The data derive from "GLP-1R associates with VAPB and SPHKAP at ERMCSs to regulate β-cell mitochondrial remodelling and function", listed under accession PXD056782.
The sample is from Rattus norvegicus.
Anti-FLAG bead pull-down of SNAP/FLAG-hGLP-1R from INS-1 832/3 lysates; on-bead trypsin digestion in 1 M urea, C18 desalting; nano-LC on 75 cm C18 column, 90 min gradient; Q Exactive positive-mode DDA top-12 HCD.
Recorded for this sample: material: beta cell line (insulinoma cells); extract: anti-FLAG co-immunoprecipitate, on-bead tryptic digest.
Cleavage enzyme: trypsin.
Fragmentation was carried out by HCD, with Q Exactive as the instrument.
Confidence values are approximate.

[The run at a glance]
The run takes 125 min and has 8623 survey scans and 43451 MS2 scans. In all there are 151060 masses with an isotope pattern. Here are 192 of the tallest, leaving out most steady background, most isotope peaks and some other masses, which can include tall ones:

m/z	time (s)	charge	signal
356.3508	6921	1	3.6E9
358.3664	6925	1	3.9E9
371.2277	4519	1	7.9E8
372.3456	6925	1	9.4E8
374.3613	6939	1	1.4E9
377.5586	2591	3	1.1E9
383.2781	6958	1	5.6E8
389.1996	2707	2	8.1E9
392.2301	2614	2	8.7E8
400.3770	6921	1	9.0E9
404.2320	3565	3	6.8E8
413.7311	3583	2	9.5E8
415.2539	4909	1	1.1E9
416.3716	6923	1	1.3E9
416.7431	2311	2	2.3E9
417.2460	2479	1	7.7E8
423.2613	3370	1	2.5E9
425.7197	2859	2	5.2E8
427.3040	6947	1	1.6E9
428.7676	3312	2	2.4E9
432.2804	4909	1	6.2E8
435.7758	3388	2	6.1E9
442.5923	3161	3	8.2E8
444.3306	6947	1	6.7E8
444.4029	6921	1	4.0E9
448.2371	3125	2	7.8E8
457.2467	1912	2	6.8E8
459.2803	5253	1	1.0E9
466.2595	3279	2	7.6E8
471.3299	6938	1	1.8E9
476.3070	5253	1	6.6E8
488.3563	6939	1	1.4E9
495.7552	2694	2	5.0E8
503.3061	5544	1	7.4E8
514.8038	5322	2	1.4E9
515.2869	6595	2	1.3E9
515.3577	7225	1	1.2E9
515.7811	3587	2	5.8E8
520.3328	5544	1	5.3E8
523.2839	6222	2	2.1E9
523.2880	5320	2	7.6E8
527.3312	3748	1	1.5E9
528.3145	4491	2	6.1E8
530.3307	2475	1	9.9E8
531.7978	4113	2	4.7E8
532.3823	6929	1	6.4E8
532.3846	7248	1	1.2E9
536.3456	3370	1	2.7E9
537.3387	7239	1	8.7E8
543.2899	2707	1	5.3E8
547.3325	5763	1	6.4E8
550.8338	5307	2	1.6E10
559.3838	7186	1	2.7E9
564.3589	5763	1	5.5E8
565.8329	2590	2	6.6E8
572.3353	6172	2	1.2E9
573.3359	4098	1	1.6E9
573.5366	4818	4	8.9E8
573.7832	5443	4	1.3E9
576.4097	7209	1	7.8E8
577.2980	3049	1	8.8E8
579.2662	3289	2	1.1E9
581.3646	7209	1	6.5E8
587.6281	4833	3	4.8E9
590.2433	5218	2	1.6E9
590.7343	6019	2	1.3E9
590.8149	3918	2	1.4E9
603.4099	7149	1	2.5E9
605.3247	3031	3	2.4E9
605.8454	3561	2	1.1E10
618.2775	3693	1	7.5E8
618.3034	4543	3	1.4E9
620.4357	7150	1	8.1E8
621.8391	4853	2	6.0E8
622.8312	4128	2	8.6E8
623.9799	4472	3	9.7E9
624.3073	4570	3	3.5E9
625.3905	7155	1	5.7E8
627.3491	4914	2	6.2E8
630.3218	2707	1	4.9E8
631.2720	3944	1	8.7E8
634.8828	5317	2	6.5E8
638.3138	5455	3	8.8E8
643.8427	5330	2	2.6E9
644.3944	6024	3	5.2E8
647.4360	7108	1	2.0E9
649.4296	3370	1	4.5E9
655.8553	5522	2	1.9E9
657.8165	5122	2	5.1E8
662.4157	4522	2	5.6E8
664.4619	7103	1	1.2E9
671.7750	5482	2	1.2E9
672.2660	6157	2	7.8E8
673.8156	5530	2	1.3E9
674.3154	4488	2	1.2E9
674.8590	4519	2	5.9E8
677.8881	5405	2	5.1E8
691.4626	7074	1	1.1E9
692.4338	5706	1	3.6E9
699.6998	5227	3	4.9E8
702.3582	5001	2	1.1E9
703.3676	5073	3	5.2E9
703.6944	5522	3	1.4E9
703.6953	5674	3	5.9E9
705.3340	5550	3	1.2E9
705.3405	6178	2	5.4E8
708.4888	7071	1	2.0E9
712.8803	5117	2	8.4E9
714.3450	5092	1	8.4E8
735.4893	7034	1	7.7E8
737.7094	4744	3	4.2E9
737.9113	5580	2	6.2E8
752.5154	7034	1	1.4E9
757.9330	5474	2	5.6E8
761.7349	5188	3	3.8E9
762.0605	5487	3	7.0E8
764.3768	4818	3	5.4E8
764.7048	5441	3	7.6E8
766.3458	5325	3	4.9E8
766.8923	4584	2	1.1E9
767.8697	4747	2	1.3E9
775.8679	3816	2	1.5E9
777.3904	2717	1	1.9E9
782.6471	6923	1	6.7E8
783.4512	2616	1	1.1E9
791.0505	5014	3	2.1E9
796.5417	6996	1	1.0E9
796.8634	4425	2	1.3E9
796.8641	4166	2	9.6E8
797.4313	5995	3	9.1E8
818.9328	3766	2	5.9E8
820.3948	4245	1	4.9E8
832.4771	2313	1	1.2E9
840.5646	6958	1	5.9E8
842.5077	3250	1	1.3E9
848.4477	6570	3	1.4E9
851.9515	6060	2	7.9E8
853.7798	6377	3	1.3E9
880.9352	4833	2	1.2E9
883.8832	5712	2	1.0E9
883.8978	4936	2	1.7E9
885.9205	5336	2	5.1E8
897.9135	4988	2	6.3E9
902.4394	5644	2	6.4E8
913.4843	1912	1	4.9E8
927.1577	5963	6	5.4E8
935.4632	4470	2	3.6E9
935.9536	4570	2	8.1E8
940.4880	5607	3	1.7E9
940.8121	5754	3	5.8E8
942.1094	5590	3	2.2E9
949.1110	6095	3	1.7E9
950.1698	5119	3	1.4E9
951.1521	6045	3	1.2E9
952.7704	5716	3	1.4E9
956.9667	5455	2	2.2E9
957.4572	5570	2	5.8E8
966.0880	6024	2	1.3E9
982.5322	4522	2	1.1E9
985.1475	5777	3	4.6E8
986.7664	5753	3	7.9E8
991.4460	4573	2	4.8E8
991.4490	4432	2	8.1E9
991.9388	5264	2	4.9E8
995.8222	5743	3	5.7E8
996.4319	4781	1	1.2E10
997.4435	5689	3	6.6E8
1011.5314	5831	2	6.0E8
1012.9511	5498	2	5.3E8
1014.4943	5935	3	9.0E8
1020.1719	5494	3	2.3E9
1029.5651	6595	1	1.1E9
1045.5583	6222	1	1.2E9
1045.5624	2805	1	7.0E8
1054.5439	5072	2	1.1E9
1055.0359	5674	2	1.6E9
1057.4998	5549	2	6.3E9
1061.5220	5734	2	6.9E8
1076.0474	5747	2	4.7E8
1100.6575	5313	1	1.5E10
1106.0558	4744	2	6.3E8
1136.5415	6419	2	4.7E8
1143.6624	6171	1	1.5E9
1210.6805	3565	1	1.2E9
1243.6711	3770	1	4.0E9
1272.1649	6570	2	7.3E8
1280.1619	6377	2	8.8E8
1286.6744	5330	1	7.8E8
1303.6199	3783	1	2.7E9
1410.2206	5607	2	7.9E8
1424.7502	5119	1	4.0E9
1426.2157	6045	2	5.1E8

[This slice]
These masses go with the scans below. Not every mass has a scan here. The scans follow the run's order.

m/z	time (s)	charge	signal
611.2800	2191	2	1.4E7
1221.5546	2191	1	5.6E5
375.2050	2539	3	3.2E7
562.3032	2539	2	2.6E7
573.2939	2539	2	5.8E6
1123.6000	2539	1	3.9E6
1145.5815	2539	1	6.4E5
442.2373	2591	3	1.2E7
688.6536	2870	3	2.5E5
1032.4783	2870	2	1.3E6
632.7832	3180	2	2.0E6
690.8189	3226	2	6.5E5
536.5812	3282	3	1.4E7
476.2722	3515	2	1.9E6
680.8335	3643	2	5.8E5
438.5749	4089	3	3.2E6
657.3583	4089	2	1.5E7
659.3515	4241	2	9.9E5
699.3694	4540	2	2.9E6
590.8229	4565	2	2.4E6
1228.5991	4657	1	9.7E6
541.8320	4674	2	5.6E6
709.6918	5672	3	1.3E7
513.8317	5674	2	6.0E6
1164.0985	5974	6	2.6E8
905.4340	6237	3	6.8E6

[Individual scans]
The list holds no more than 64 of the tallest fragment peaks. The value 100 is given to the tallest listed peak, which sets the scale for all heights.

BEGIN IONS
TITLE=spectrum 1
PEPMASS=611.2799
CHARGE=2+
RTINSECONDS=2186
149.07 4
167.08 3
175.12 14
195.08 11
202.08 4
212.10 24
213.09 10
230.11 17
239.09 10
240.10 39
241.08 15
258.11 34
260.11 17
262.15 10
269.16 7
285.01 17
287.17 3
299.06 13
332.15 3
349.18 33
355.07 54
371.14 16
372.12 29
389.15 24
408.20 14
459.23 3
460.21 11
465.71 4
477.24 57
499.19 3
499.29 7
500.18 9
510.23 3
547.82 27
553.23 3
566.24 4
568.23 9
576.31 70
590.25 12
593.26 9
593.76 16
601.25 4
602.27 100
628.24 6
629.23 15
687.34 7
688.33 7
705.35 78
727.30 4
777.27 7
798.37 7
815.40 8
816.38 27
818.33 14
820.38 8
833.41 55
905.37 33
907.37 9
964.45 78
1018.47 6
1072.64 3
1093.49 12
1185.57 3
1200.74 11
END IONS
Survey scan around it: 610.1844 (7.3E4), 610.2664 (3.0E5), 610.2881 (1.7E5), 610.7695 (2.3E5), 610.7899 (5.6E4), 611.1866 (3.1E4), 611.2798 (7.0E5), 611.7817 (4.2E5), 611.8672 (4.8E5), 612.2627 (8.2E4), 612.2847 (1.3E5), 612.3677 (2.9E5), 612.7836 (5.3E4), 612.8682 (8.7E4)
Peak annotations: 175.12 (y1 +R); 262.15 (y2 +S); 349.18 (y3 +S); 477.24 (y4 +Q); 576.31 (y5 +V); 705.35 (y6 +E); 833.41 (y7 +Q); 964.45 (y8 +M); 1093.49 (y9 +E); 258.11 (b2 +QE); 389.15 (b3 +M); 332.15 (y3-NH3); 459.23 (y4-H2O); 460.21 (y4-NH3); 687.34 (y6-H2O); 688.33 (y6-NH3); 815.40 (y7-H2O); 816.38 (y7-NH3); 408.20 (y7-H2O++); 240.10 (b2-H2O); 241.08 (b2-NH3); 371.14 (b3-H2O); 372.12 (b3-NH3); 499.19 (b4-H2O); 500.18 (b4-NH3); 628.24 (b5-H2O); 629.23 (b5-NH3); 727.30 (b6-H2O); 230.11 (a2); 602.27 (precursor-H2O++); 260.11 (int(MQ))
Potential peptides:
- QEMQEVQSSR - 99%

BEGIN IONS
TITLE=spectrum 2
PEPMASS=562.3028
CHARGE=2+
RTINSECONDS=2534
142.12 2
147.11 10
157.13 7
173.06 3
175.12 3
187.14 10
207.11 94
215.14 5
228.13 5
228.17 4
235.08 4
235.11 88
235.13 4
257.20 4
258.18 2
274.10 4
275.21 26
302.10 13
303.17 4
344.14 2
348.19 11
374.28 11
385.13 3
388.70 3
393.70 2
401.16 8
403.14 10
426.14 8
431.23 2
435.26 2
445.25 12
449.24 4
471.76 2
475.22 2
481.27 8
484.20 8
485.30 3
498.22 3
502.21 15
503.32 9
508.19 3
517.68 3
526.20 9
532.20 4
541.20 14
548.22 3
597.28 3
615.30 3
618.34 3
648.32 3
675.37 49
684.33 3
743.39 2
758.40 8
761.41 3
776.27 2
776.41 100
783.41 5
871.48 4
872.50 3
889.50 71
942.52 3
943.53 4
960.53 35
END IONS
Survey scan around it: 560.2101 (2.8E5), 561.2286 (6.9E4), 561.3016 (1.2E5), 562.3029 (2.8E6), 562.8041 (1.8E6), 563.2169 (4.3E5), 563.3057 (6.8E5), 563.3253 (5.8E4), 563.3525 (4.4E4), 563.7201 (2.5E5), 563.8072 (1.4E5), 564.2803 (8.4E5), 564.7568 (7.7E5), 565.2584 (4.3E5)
Peak annotations: 147.11 (y1 +K); 275.21 (y2 +K); 374.28 (y3 +V); 503.32 (y4 +E); 618.34 (y5 +D); 675.37 (y6 +G); 776.41 (y7 +T); 388.70 (y7++); 889.50 (y8 +L); 445.25 (y8++); 960.53 (y9 +A); 235.11 (b2 +YA); 348.19 (b3 +L); 449.24 (b4 +T); 257.20 (y2-H2O); 258.18 (y2-NH3); 758.40 (y7-H2O); 871.48 (y8-H2O); 942.52 (y9-H2O); 471.76 (y9-H2O++); 431.23 (b4-H2O); 207.11 (a2); 173.06 (int(GD)); 187.14 (int(LT-CO)); 215.14 (int(LT)); 228.17 (int(VK)); 274.10 (int(TGD)); 302.10 (int(GDE)); 344.14 (int(DEV)); 401.16 (int(GDEV)); 403.14 (int(TGDE))
Potential peptides:
- YALTGDEVKK - 99%

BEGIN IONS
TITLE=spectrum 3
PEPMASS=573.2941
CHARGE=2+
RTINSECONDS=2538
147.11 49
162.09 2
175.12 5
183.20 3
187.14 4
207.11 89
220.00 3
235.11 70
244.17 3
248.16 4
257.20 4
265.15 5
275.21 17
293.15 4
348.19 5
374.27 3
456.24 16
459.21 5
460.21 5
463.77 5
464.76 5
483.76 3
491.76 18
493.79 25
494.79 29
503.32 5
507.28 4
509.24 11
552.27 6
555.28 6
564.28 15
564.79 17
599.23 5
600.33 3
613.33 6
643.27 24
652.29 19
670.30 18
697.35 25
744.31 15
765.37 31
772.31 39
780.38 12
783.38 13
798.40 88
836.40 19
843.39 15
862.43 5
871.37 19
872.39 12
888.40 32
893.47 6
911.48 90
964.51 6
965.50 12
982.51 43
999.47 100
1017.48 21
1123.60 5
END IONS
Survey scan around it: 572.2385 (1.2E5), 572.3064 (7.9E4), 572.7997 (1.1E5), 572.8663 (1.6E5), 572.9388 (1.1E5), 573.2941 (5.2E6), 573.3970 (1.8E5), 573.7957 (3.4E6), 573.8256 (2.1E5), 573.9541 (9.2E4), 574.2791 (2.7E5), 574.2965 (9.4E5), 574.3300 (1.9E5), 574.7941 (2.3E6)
Compared with scan 2, the neutral mass is about 21.98 Da heavier. Shared peaks include scan 2's b2, b3, y1, y2, y3 and y4. Shifted by that mass, divided by the ion's charge: scan 2's y6 to 697.35, y7 to 798.40, y8 to 911.48, y8++ to 456.24, y9 to 982.51.
Peak annotations: 147.11 (y1 +K); 275.21 (y2 +K); 374.27 (y3 +V); 503.32 (y4 +E); 697.35 (y6 +GD[Cation:Na]); 798.40 (y7 +T); 911.48 (y8 +L); 456.24 (y8++); 982.51 (y9 +A); 491.76 (y9++); 235.11 (b2 +YA); 348.19 (b3 +L); 643.27 (b6 +TGD[Cation:Na]); 772.31 (b7 +E); 871.37 (b8 +V); 999.47 (b9 +K); 780.38 (y7-H2O); 893.47 (y8-H2O); 964.51 (y9-H2O); 207.11 (a2); 744.31 (a7); 843.39 (a8); 564.28 (precursor-H2O++); 564.79 (precursor-H2O++ iso1)
Potential peptides:
- YALTGDEVKK with a sodium ion in place of a proton (+21.982 Da) (unlocalised) - 90%

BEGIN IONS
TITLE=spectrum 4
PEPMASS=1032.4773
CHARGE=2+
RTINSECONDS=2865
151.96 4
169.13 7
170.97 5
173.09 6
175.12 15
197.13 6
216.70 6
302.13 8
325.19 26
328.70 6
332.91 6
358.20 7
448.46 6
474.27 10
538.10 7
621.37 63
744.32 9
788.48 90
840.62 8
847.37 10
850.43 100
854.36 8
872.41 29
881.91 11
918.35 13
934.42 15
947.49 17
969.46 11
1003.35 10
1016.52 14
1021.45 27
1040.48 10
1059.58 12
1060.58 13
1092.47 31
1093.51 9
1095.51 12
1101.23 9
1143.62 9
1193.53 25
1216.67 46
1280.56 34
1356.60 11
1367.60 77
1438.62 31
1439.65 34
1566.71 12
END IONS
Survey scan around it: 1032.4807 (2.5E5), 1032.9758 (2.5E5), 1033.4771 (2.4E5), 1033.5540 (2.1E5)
Peak annotations: 175.12 (y1 +R); 474.27 (y4 +DAI); 847.37 (y8); 934.42 (y9 +S); 1021.45 (y10 +S); 1092.47 (y11 +A); 1193.53 (y12 +T); 1280.56 (y13 +S); 1367.60 (y14 +S); 1438.62 (y15 +A); 1566.71 (y16 +Q); 881.91 (y18++ +PV); 173.09 (b2 +TA); 302.13 (b3 +E); 325.19 (int(PVQ))
Potential peptides:
- TAEPVQASSTASSGNSDDAIR - 99%

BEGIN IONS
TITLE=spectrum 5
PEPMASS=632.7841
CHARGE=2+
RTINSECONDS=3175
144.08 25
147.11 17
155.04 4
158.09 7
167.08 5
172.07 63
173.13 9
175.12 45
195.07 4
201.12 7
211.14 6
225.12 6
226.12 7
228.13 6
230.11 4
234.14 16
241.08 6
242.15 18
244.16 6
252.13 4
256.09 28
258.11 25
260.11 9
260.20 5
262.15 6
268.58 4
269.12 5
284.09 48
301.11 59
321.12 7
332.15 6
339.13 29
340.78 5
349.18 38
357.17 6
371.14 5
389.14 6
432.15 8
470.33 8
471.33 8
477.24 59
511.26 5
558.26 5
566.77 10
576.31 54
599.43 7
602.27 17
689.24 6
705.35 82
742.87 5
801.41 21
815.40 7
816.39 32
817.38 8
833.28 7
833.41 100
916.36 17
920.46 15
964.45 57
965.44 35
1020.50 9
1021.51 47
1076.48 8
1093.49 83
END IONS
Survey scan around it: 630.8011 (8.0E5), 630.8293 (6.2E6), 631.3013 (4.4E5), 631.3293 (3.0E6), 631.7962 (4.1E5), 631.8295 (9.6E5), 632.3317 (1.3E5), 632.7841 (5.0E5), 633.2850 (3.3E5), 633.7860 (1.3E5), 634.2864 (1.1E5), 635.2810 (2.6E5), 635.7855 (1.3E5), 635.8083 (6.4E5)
Compared with scan 1, this peptide measures about 43.01 Da heavier. The peaks in common include that scan's y2, y3, y4, y5, y6, y7, y8 and y9. Moved by the same mass: scan 1's b2 to 301.11, b3 to 432.15.
Peak annotations: 175.12 (y1 +R); 262.15 (y2 +S); 349.18 (y3 +S); 477.24 (y4 +Q); 576.31 (y5 +V); 705.35 (y6 +E); 833.41 (y7 +Q); 964.45 (y8 +M); 1093.49 (y9 +E); 172.07 (b1 +[Carbamyl]-Q); 301.11 (b2 +E); 432.15 (b3 +M); 158.09 (y1-NH3); 332.15 (y3-NH3); 815.40 (y7-H2O); 1076.48 (y9-NH3); 284.09 (b2-NH3); 144.08 (a1); 228.13 (int(VQ)); 230.11 (int(QE-CO)); 258.11 (int(QE)); 260.11 (int(MQ)); 357.17 (int(QEV)); 371.14 (int(EMQ-H2O)); 389.14 (int(EMQ))
Potential peptides:
- [Carbamyl]-QEMQEVQSSR - 90%

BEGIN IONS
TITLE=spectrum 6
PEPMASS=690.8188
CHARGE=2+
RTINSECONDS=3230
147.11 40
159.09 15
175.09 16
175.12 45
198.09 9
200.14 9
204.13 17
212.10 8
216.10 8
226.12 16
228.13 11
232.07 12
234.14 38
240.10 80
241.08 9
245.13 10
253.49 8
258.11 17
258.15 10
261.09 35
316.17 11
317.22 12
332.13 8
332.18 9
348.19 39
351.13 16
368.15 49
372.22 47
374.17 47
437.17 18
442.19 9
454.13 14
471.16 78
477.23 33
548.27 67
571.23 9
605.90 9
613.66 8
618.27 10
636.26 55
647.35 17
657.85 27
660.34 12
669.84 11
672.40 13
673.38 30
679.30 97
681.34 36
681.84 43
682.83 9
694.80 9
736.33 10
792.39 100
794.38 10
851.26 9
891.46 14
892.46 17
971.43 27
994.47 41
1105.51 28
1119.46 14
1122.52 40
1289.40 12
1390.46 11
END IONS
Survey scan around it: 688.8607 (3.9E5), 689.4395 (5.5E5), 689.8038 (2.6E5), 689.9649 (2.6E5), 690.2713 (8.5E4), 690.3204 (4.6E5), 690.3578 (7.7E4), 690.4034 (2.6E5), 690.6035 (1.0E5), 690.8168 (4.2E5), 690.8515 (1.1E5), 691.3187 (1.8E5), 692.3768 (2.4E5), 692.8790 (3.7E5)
Peak annotations: 147.11 (y1 +K); 234.14 (y2 +S); 348.19 (y3 +N); 477.23 (y4 +E); 548.27 (y5 +A); 679.30 (y6 +M); 792.39 (y7 +I); 891.46 (y8 +V); 994.47 (y9 +C); 1122.52 (y10 +Q); 258.11 (b2 +EQ); 1105.51 (y10-NH3); 240.10 (b2-H2O); 241.08 (b2-NH3); 368.15 (b3-H2O); 471.16 (b4-H2O); 232.07 (int(QC)); 245.13 (int(IM)); 316.17 (int(CVI)); 332.13 (int(MAE)); 892.46 (y8 iso1)
Potential peptides:
- EQQCVIMAENSK at M+1 - 99%

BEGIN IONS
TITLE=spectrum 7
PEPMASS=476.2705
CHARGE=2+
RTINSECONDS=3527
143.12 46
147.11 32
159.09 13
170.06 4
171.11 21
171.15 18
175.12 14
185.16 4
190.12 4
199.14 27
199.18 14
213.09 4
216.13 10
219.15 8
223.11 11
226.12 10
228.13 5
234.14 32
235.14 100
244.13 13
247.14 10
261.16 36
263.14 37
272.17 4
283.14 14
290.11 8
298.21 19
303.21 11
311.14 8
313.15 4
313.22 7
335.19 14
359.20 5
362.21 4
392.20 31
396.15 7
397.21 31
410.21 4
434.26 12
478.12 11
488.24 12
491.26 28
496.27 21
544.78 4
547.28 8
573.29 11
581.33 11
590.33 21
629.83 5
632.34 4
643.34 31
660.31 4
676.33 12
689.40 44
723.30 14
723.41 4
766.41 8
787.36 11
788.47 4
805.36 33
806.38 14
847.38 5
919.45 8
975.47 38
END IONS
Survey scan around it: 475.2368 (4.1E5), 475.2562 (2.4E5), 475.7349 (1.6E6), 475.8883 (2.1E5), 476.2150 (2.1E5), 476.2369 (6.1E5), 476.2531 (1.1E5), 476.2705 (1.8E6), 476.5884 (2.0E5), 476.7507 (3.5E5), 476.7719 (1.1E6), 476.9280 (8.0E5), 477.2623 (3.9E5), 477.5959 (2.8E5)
Peak annotations: 147.11 (y1 +K); 261.16 (y2 +N); 392.20 (y3 +M); 491.26 (y4 +V); 590.33 (y5 +V); 689.40 (y6 +V); 788.47 (y7 +V); 263.14 (b2 +YV); 362.21 (b3 +V); 244.13 (y2-NH3); 235.14 (a2); 298.21 (int(VVV))
Potential peptides:
- YVVVVMNK - 99%

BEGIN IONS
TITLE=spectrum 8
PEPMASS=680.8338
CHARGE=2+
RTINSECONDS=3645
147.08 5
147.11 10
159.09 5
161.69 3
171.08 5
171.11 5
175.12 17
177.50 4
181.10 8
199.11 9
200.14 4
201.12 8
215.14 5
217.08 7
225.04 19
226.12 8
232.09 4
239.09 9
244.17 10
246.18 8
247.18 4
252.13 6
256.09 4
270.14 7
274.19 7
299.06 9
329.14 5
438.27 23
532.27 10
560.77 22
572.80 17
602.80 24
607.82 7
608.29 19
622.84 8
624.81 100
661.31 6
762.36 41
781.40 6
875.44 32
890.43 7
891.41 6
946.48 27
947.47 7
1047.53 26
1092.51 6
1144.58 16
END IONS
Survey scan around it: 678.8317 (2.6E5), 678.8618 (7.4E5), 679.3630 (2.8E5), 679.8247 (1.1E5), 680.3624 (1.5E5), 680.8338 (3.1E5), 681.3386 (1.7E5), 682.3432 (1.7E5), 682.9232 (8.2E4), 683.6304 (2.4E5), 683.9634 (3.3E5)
Peak annotations: 175.12 (y1 +R); 274.19 (y2 +V); 532.27 (y4 +EE); 661.31 (y5 +E); 762.36 (y6 +T); 875.44 (y7 +L); 946.48 (y8 +A); 1047.53 (y9 +T); 1144.58 (y10 +P); 572.80 (y10++); 217.08 (b2 +TD); 252.13 (int(PTA-H2O)); 270.14 (int(PTA))
Potential peptides:
- TDPTALTEEEVR - 99%

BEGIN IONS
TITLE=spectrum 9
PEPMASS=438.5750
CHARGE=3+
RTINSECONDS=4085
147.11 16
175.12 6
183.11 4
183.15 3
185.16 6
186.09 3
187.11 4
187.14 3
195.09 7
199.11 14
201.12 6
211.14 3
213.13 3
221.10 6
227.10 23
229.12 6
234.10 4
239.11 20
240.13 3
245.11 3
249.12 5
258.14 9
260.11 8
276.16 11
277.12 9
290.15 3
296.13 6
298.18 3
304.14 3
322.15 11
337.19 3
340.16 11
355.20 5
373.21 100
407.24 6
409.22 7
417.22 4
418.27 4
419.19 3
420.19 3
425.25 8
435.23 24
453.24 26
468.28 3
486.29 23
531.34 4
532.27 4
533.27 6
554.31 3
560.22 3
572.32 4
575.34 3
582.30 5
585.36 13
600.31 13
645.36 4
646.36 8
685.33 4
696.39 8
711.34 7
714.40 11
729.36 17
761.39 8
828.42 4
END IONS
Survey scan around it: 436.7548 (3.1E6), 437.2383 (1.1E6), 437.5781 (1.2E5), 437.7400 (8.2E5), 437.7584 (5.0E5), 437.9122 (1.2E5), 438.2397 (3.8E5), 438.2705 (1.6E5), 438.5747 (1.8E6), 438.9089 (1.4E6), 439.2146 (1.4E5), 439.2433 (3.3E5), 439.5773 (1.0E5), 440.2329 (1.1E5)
Peak annotations: 147.11 (y1 +K); 276.16 (y2 +Q[Deamidated]); 373.21 (y3 +P); 187.11 (y3++); 486.29 (y4 +L); 585.36 (y5 +V); 714.40 (y6 +E); 239.11 (b2 +HT); 340.16 (b3 +T); 453.24 (b4 +I); 600.31 (b5 +F); 729.36 (b6 +E); 828.42 (b7 +V); 258.14 (y2-H2O); 355.20 (y3-H2O); 468.28 (y4-H2O); 696.39 (y6-H2O); 221.10 (b2-H2O); 322.15 (b3-H2O); 435.23 (b4-H2O); 582.30 (b5-H2O); 711.34 (b6-H2O); 425.25 (a4); 572.32 (a5); 183.15 (int(LP-CO)); 199.11 (int(PQ[Deamidated]-CO)); 201.12 (int(EV-CO)); 211.14 (int(LP)); 227.10 (int(PQ[Deamidated])); 229.12 (int(EV)); 249.12 (int(FE-CO)); 277.12 (int(FE))
Potential peptides:
- HTTIFEVLPQ[Deamidated]K - 99%

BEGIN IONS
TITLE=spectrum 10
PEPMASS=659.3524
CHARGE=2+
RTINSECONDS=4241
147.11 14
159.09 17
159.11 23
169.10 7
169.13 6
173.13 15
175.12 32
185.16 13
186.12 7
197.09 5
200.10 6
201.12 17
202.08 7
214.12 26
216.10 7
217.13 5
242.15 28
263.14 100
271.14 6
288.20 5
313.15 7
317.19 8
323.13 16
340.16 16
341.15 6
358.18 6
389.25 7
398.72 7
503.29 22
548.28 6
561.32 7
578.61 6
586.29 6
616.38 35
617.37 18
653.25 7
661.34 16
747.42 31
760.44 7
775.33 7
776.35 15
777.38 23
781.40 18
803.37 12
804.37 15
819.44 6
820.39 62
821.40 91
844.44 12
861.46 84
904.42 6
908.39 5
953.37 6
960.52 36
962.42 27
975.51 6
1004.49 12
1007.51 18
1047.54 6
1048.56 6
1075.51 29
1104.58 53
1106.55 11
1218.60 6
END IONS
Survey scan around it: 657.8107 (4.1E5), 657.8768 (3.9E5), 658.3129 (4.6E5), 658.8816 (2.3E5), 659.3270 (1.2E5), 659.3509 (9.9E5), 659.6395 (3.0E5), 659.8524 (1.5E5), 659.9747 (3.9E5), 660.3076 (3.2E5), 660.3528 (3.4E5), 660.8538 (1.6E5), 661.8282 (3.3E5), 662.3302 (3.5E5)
Peak annotations: 175.12 (y1 +R); 389.25 (y3 +LT); 503.29 (y4 +N); 616.38 (y5 +L); 747.42 (y6 +M); 861.46 (y7 +N); 960.52 (y8 +V); 1047.54 (y9 +S); 1104.58 (y10 +G); 214.12 (b2 +VN); 271.14 (b3 +G); 358.18 (b4 +S); 844.44 (y7-NH3); 197.09 (b2-NH3); 340.16 (b4-H2O); 341.15 (b4-NH3); 186.12 (a2)
Potential peptides:
- VNGSVNMLNLTR - 99%

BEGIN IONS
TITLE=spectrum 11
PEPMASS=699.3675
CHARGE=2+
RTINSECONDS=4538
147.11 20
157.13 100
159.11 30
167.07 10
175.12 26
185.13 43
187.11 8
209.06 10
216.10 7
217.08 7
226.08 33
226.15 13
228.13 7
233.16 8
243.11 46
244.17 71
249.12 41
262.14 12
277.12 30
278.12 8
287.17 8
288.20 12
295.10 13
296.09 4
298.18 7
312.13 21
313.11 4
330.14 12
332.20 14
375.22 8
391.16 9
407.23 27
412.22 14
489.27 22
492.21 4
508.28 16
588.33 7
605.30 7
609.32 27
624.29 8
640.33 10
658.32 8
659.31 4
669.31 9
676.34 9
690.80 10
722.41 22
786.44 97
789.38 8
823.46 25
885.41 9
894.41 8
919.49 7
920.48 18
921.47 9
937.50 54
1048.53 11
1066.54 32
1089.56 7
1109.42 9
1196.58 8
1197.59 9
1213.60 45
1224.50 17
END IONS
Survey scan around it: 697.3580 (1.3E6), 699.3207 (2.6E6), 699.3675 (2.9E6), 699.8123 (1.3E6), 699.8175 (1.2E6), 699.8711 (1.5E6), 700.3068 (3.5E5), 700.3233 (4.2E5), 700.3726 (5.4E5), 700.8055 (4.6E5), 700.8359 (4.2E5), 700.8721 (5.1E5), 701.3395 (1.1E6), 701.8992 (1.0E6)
Peak annotations: 147.11 (y1 +K); 244.17 (y2 +P); 407.23 (y3 +Y); 508.28 (y4 +T); 609.32 (y5 +T); 722.41 (y6 +L); 823.46 (y7 +T); 937.50 (y8 +N); 1066.54 (y9 +E); 1213.60 (y10 +F); 185.13 (b2 +AI); 332.20 (b3 +F); 676.34 (b6 +ENT); 226.15 (y2-H2O); 919.49 (y8-H2O); 920.48 (y8-NH3); 1048.53 (y9-H2O); 1196.58 (y10-NH3); 658.32 (b6-H2O); 659.31 (b6-NH3); 157.13 (a2); 216.10 (int(NT)); 249.12 (int(FE-CO)); 277.12 (int(FE)); 391.16 (int(FEN)); 492.21 (int(FENT)); 1197.59 (y10-NH3 iso1)
Potential peptides:
- AIFENTLTTYPK - 99%

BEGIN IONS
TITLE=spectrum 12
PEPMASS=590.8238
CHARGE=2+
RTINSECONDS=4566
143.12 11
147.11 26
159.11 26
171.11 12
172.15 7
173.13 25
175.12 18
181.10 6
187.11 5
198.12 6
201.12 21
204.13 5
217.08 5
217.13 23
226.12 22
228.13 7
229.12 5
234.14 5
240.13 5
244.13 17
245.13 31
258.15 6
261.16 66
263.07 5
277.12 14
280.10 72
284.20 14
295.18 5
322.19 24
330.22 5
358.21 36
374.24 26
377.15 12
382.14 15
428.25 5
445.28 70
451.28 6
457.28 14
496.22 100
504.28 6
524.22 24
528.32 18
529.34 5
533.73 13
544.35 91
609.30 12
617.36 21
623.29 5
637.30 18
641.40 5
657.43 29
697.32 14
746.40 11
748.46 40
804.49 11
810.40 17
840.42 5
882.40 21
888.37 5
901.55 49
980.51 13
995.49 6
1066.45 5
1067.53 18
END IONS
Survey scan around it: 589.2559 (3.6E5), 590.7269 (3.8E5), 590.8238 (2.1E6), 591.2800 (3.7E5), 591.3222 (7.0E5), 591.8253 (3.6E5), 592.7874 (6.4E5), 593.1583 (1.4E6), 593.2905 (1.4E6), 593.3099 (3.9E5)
Peak annotations: none made
Potential peptides: unassigned

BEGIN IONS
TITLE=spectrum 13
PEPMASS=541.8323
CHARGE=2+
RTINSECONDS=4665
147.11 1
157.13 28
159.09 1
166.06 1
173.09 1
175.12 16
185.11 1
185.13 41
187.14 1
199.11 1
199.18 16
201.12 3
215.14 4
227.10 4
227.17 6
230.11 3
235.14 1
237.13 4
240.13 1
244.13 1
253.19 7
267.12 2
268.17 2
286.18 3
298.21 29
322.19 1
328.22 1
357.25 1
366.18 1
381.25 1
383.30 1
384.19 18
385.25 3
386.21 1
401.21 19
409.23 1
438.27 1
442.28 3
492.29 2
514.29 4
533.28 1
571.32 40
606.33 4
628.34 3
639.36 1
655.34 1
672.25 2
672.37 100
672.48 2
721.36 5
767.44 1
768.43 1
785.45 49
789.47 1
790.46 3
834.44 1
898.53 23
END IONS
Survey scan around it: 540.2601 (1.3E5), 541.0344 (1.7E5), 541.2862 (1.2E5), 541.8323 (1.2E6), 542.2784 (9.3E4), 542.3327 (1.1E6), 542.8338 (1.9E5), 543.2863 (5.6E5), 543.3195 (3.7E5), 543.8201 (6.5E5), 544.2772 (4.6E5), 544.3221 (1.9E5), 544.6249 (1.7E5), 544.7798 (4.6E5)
Peak annotations: 175.12 (y1 +R); 401.21 (y3 +PE); 514.29 (y4 +I); 571.32 (y5 +G); 672.37 (y6 +T); 785.45 (y7 +I); 898.53 (y8 +L); 185.13 (b2 +AL); 298.21 (b3 +L); 384.19 (y3-NH3); 655.34 (y6-NH3); 767.44 (y7-H2O); 157.13 (a2); 187.14 (int(IT-CO)); 199.11 (int(PE-CO)); 199.18 (int(LL-CO)); 215.14 (int(IT)); 227.10 (int(PE)); 227.17 (int(LL)); 268.17 (int(GIP)); 328.22 (int(LIT)); 385.25 (int(LITG))
Potential peptides:
- ALLITGIPER - 99%

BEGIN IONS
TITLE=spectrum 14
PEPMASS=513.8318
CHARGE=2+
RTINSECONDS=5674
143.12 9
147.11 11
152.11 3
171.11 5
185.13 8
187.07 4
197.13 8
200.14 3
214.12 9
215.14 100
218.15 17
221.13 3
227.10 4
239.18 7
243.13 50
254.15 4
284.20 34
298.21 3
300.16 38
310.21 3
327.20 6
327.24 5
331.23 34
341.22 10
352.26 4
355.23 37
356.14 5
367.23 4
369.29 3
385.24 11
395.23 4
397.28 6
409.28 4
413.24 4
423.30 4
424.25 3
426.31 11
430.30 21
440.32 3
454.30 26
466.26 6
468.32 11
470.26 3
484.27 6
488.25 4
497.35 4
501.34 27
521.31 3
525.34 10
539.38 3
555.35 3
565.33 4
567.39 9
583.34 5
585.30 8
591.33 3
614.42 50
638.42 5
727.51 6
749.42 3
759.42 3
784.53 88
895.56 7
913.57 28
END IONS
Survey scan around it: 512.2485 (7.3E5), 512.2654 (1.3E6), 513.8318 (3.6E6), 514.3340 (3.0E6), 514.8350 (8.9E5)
Peak annotations: 147.11 (y1 +K); 218.15 (y2 +A); 331.23 (y3 +L); 430.30 (y4 +V); 501.34 (y5 +A); 614.42 (y6 +L); 727.51 (y7 +I); 784.53 (y8 +G); 913.57 (y9 +E); 243.13 (b2 +LE); 300.16 (b3 +G); 413.24 (b4 +I); 200.14 (y2-H2O); 895.56 (y9-H2O); 395.23 (b4-H2O); 215.14 (a2); 385.24 (a4); 143.12 (int(GI-CO)); 171.11 (int(GI)); 185.13 (int(LA)); 187.07 (int(EG)); 284.20 (int(GIL)); 298.21 (int(ILA)); 355.23 (int(GILA)); 397.28 (int(ILAV))
Potential peptides:
- LEGILAVLAK - 99%

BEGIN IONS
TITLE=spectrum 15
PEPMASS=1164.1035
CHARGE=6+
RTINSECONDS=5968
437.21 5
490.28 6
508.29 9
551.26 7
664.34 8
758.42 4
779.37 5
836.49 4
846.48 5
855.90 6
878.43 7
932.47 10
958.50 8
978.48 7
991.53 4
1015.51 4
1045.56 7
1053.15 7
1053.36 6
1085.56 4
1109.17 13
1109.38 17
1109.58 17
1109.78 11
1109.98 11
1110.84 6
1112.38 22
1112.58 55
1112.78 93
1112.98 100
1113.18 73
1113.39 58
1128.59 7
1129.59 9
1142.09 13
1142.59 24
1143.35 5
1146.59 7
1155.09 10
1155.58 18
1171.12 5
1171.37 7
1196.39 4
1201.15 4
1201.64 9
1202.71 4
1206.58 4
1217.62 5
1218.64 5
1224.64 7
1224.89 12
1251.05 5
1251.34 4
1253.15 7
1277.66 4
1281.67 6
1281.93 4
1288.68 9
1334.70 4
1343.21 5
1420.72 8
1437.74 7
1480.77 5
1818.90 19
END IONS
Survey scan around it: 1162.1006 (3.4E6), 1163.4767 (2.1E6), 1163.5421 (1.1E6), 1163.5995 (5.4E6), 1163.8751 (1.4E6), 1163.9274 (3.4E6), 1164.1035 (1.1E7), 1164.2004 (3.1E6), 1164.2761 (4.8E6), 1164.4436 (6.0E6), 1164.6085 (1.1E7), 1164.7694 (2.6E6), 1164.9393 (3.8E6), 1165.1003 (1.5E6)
Peak annotations: none made
Potential peptides: unknown

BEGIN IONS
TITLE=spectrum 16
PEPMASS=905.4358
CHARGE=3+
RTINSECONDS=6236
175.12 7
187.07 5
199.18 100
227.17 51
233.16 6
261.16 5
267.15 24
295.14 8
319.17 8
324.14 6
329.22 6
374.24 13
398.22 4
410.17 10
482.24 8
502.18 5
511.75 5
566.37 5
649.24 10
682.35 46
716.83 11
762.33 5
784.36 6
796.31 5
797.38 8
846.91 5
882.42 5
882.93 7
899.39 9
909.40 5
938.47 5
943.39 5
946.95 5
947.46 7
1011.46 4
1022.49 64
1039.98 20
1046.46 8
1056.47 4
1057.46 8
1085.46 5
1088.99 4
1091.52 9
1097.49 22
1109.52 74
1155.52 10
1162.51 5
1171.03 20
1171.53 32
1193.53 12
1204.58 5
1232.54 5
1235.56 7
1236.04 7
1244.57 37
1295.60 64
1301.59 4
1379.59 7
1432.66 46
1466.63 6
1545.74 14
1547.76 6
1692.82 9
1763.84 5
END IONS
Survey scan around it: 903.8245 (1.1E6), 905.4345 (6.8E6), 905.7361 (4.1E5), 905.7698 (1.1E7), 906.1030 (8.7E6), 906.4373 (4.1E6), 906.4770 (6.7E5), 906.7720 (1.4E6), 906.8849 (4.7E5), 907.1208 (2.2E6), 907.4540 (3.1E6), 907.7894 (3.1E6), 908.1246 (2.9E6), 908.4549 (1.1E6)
Peak annotations: 175.12 (y1 +R); 319.17 (y3 +GS); 482.24 (y4 +Y); 682.35 (y6 +SL); 797.38 (y7 +D); 511.75 (y9++ +PQ); 1109.52 (y10 +S); 1295.60 (y11 +W); 1432.66 (y12 +H); 716.83 (y12++); 1545.74 (y13 +L); 1763.84 (y15 +AF); 882.42 (y15++); 946.95 (y16++ +E); 1011.46 (y17++ +E); 1039.98 (y18++ +G); 1097.49 (y19++ +D); 1171.03 (y20++ +F); 1244.57 (y21++ +F); 227.17 (b2 +LI); 374.24 (b3 +F); 1022.49 (b9); 846.91 (b14++); 1088.99 (y19-NH3++); 1162.51 (y20-NH3++); 1235.56 (y21-H2O++); 1236.04 (y21-NH3++); 199.18 (a2); 187.07 (int(GE)); 233.16 (int(IF-CO)); 261.16 (int(IF)); 267.15 (int(FF-CO)); 295.14 (int(FF)); 324.14 (int(HW)); 398.22 (int(FLH)); 410.17 (int(FFD)); 882.93 (y15++ iso1); 947.46 (y16++ iso1); 1171.53 (y20++ iso1)
Potential peptides:
- LIFFDGEEAFLHWSPQDSLYGSR - 99%

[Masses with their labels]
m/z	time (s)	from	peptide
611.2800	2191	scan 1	QEMQEVQSSR
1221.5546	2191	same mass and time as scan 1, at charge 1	QEMQEVQSSR
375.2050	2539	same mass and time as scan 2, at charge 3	YALTGDEVKK
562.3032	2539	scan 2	YALTGDEVKK
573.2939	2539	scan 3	YALTGDEVKK + a sodium ion in place of a proton (+21.982 Da) (site open)
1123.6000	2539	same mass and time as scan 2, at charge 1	YALTGDEVKK
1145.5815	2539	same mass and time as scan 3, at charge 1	YALTGDEVKK, carrying a sodium ion in place of a proton (+21.982 Da) at an undetermined site
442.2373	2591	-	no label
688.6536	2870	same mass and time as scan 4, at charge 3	TAEPVQASSTASSGNSDDAIR
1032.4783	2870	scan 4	TAEPVQASSTASSGNSDDAIR
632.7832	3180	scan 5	[Carbamyl]-QEMQEVQSSR
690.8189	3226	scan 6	EQQCVIMAENSK at M+1
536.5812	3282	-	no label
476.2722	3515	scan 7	YVVVVMNK
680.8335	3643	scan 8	TDPTALTEEEVR
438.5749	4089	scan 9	HTTIFEVLPQ[Deamidated]K
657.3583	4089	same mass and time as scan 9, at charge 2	HTTIFEVLPQ[Deamidated]K
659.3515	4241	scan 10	VNGSVNMLNLTR
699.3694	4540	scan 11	AIFENTLTTYPK
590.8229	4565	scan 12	no label
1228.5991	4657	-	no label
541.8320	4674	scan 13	ALLITGIPER
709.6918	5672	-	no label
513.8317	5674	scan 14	LEGILAVLAK
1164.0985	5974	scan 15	no label
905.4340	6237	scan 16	LIFFDGEEAFLHWSPQDSLYGSR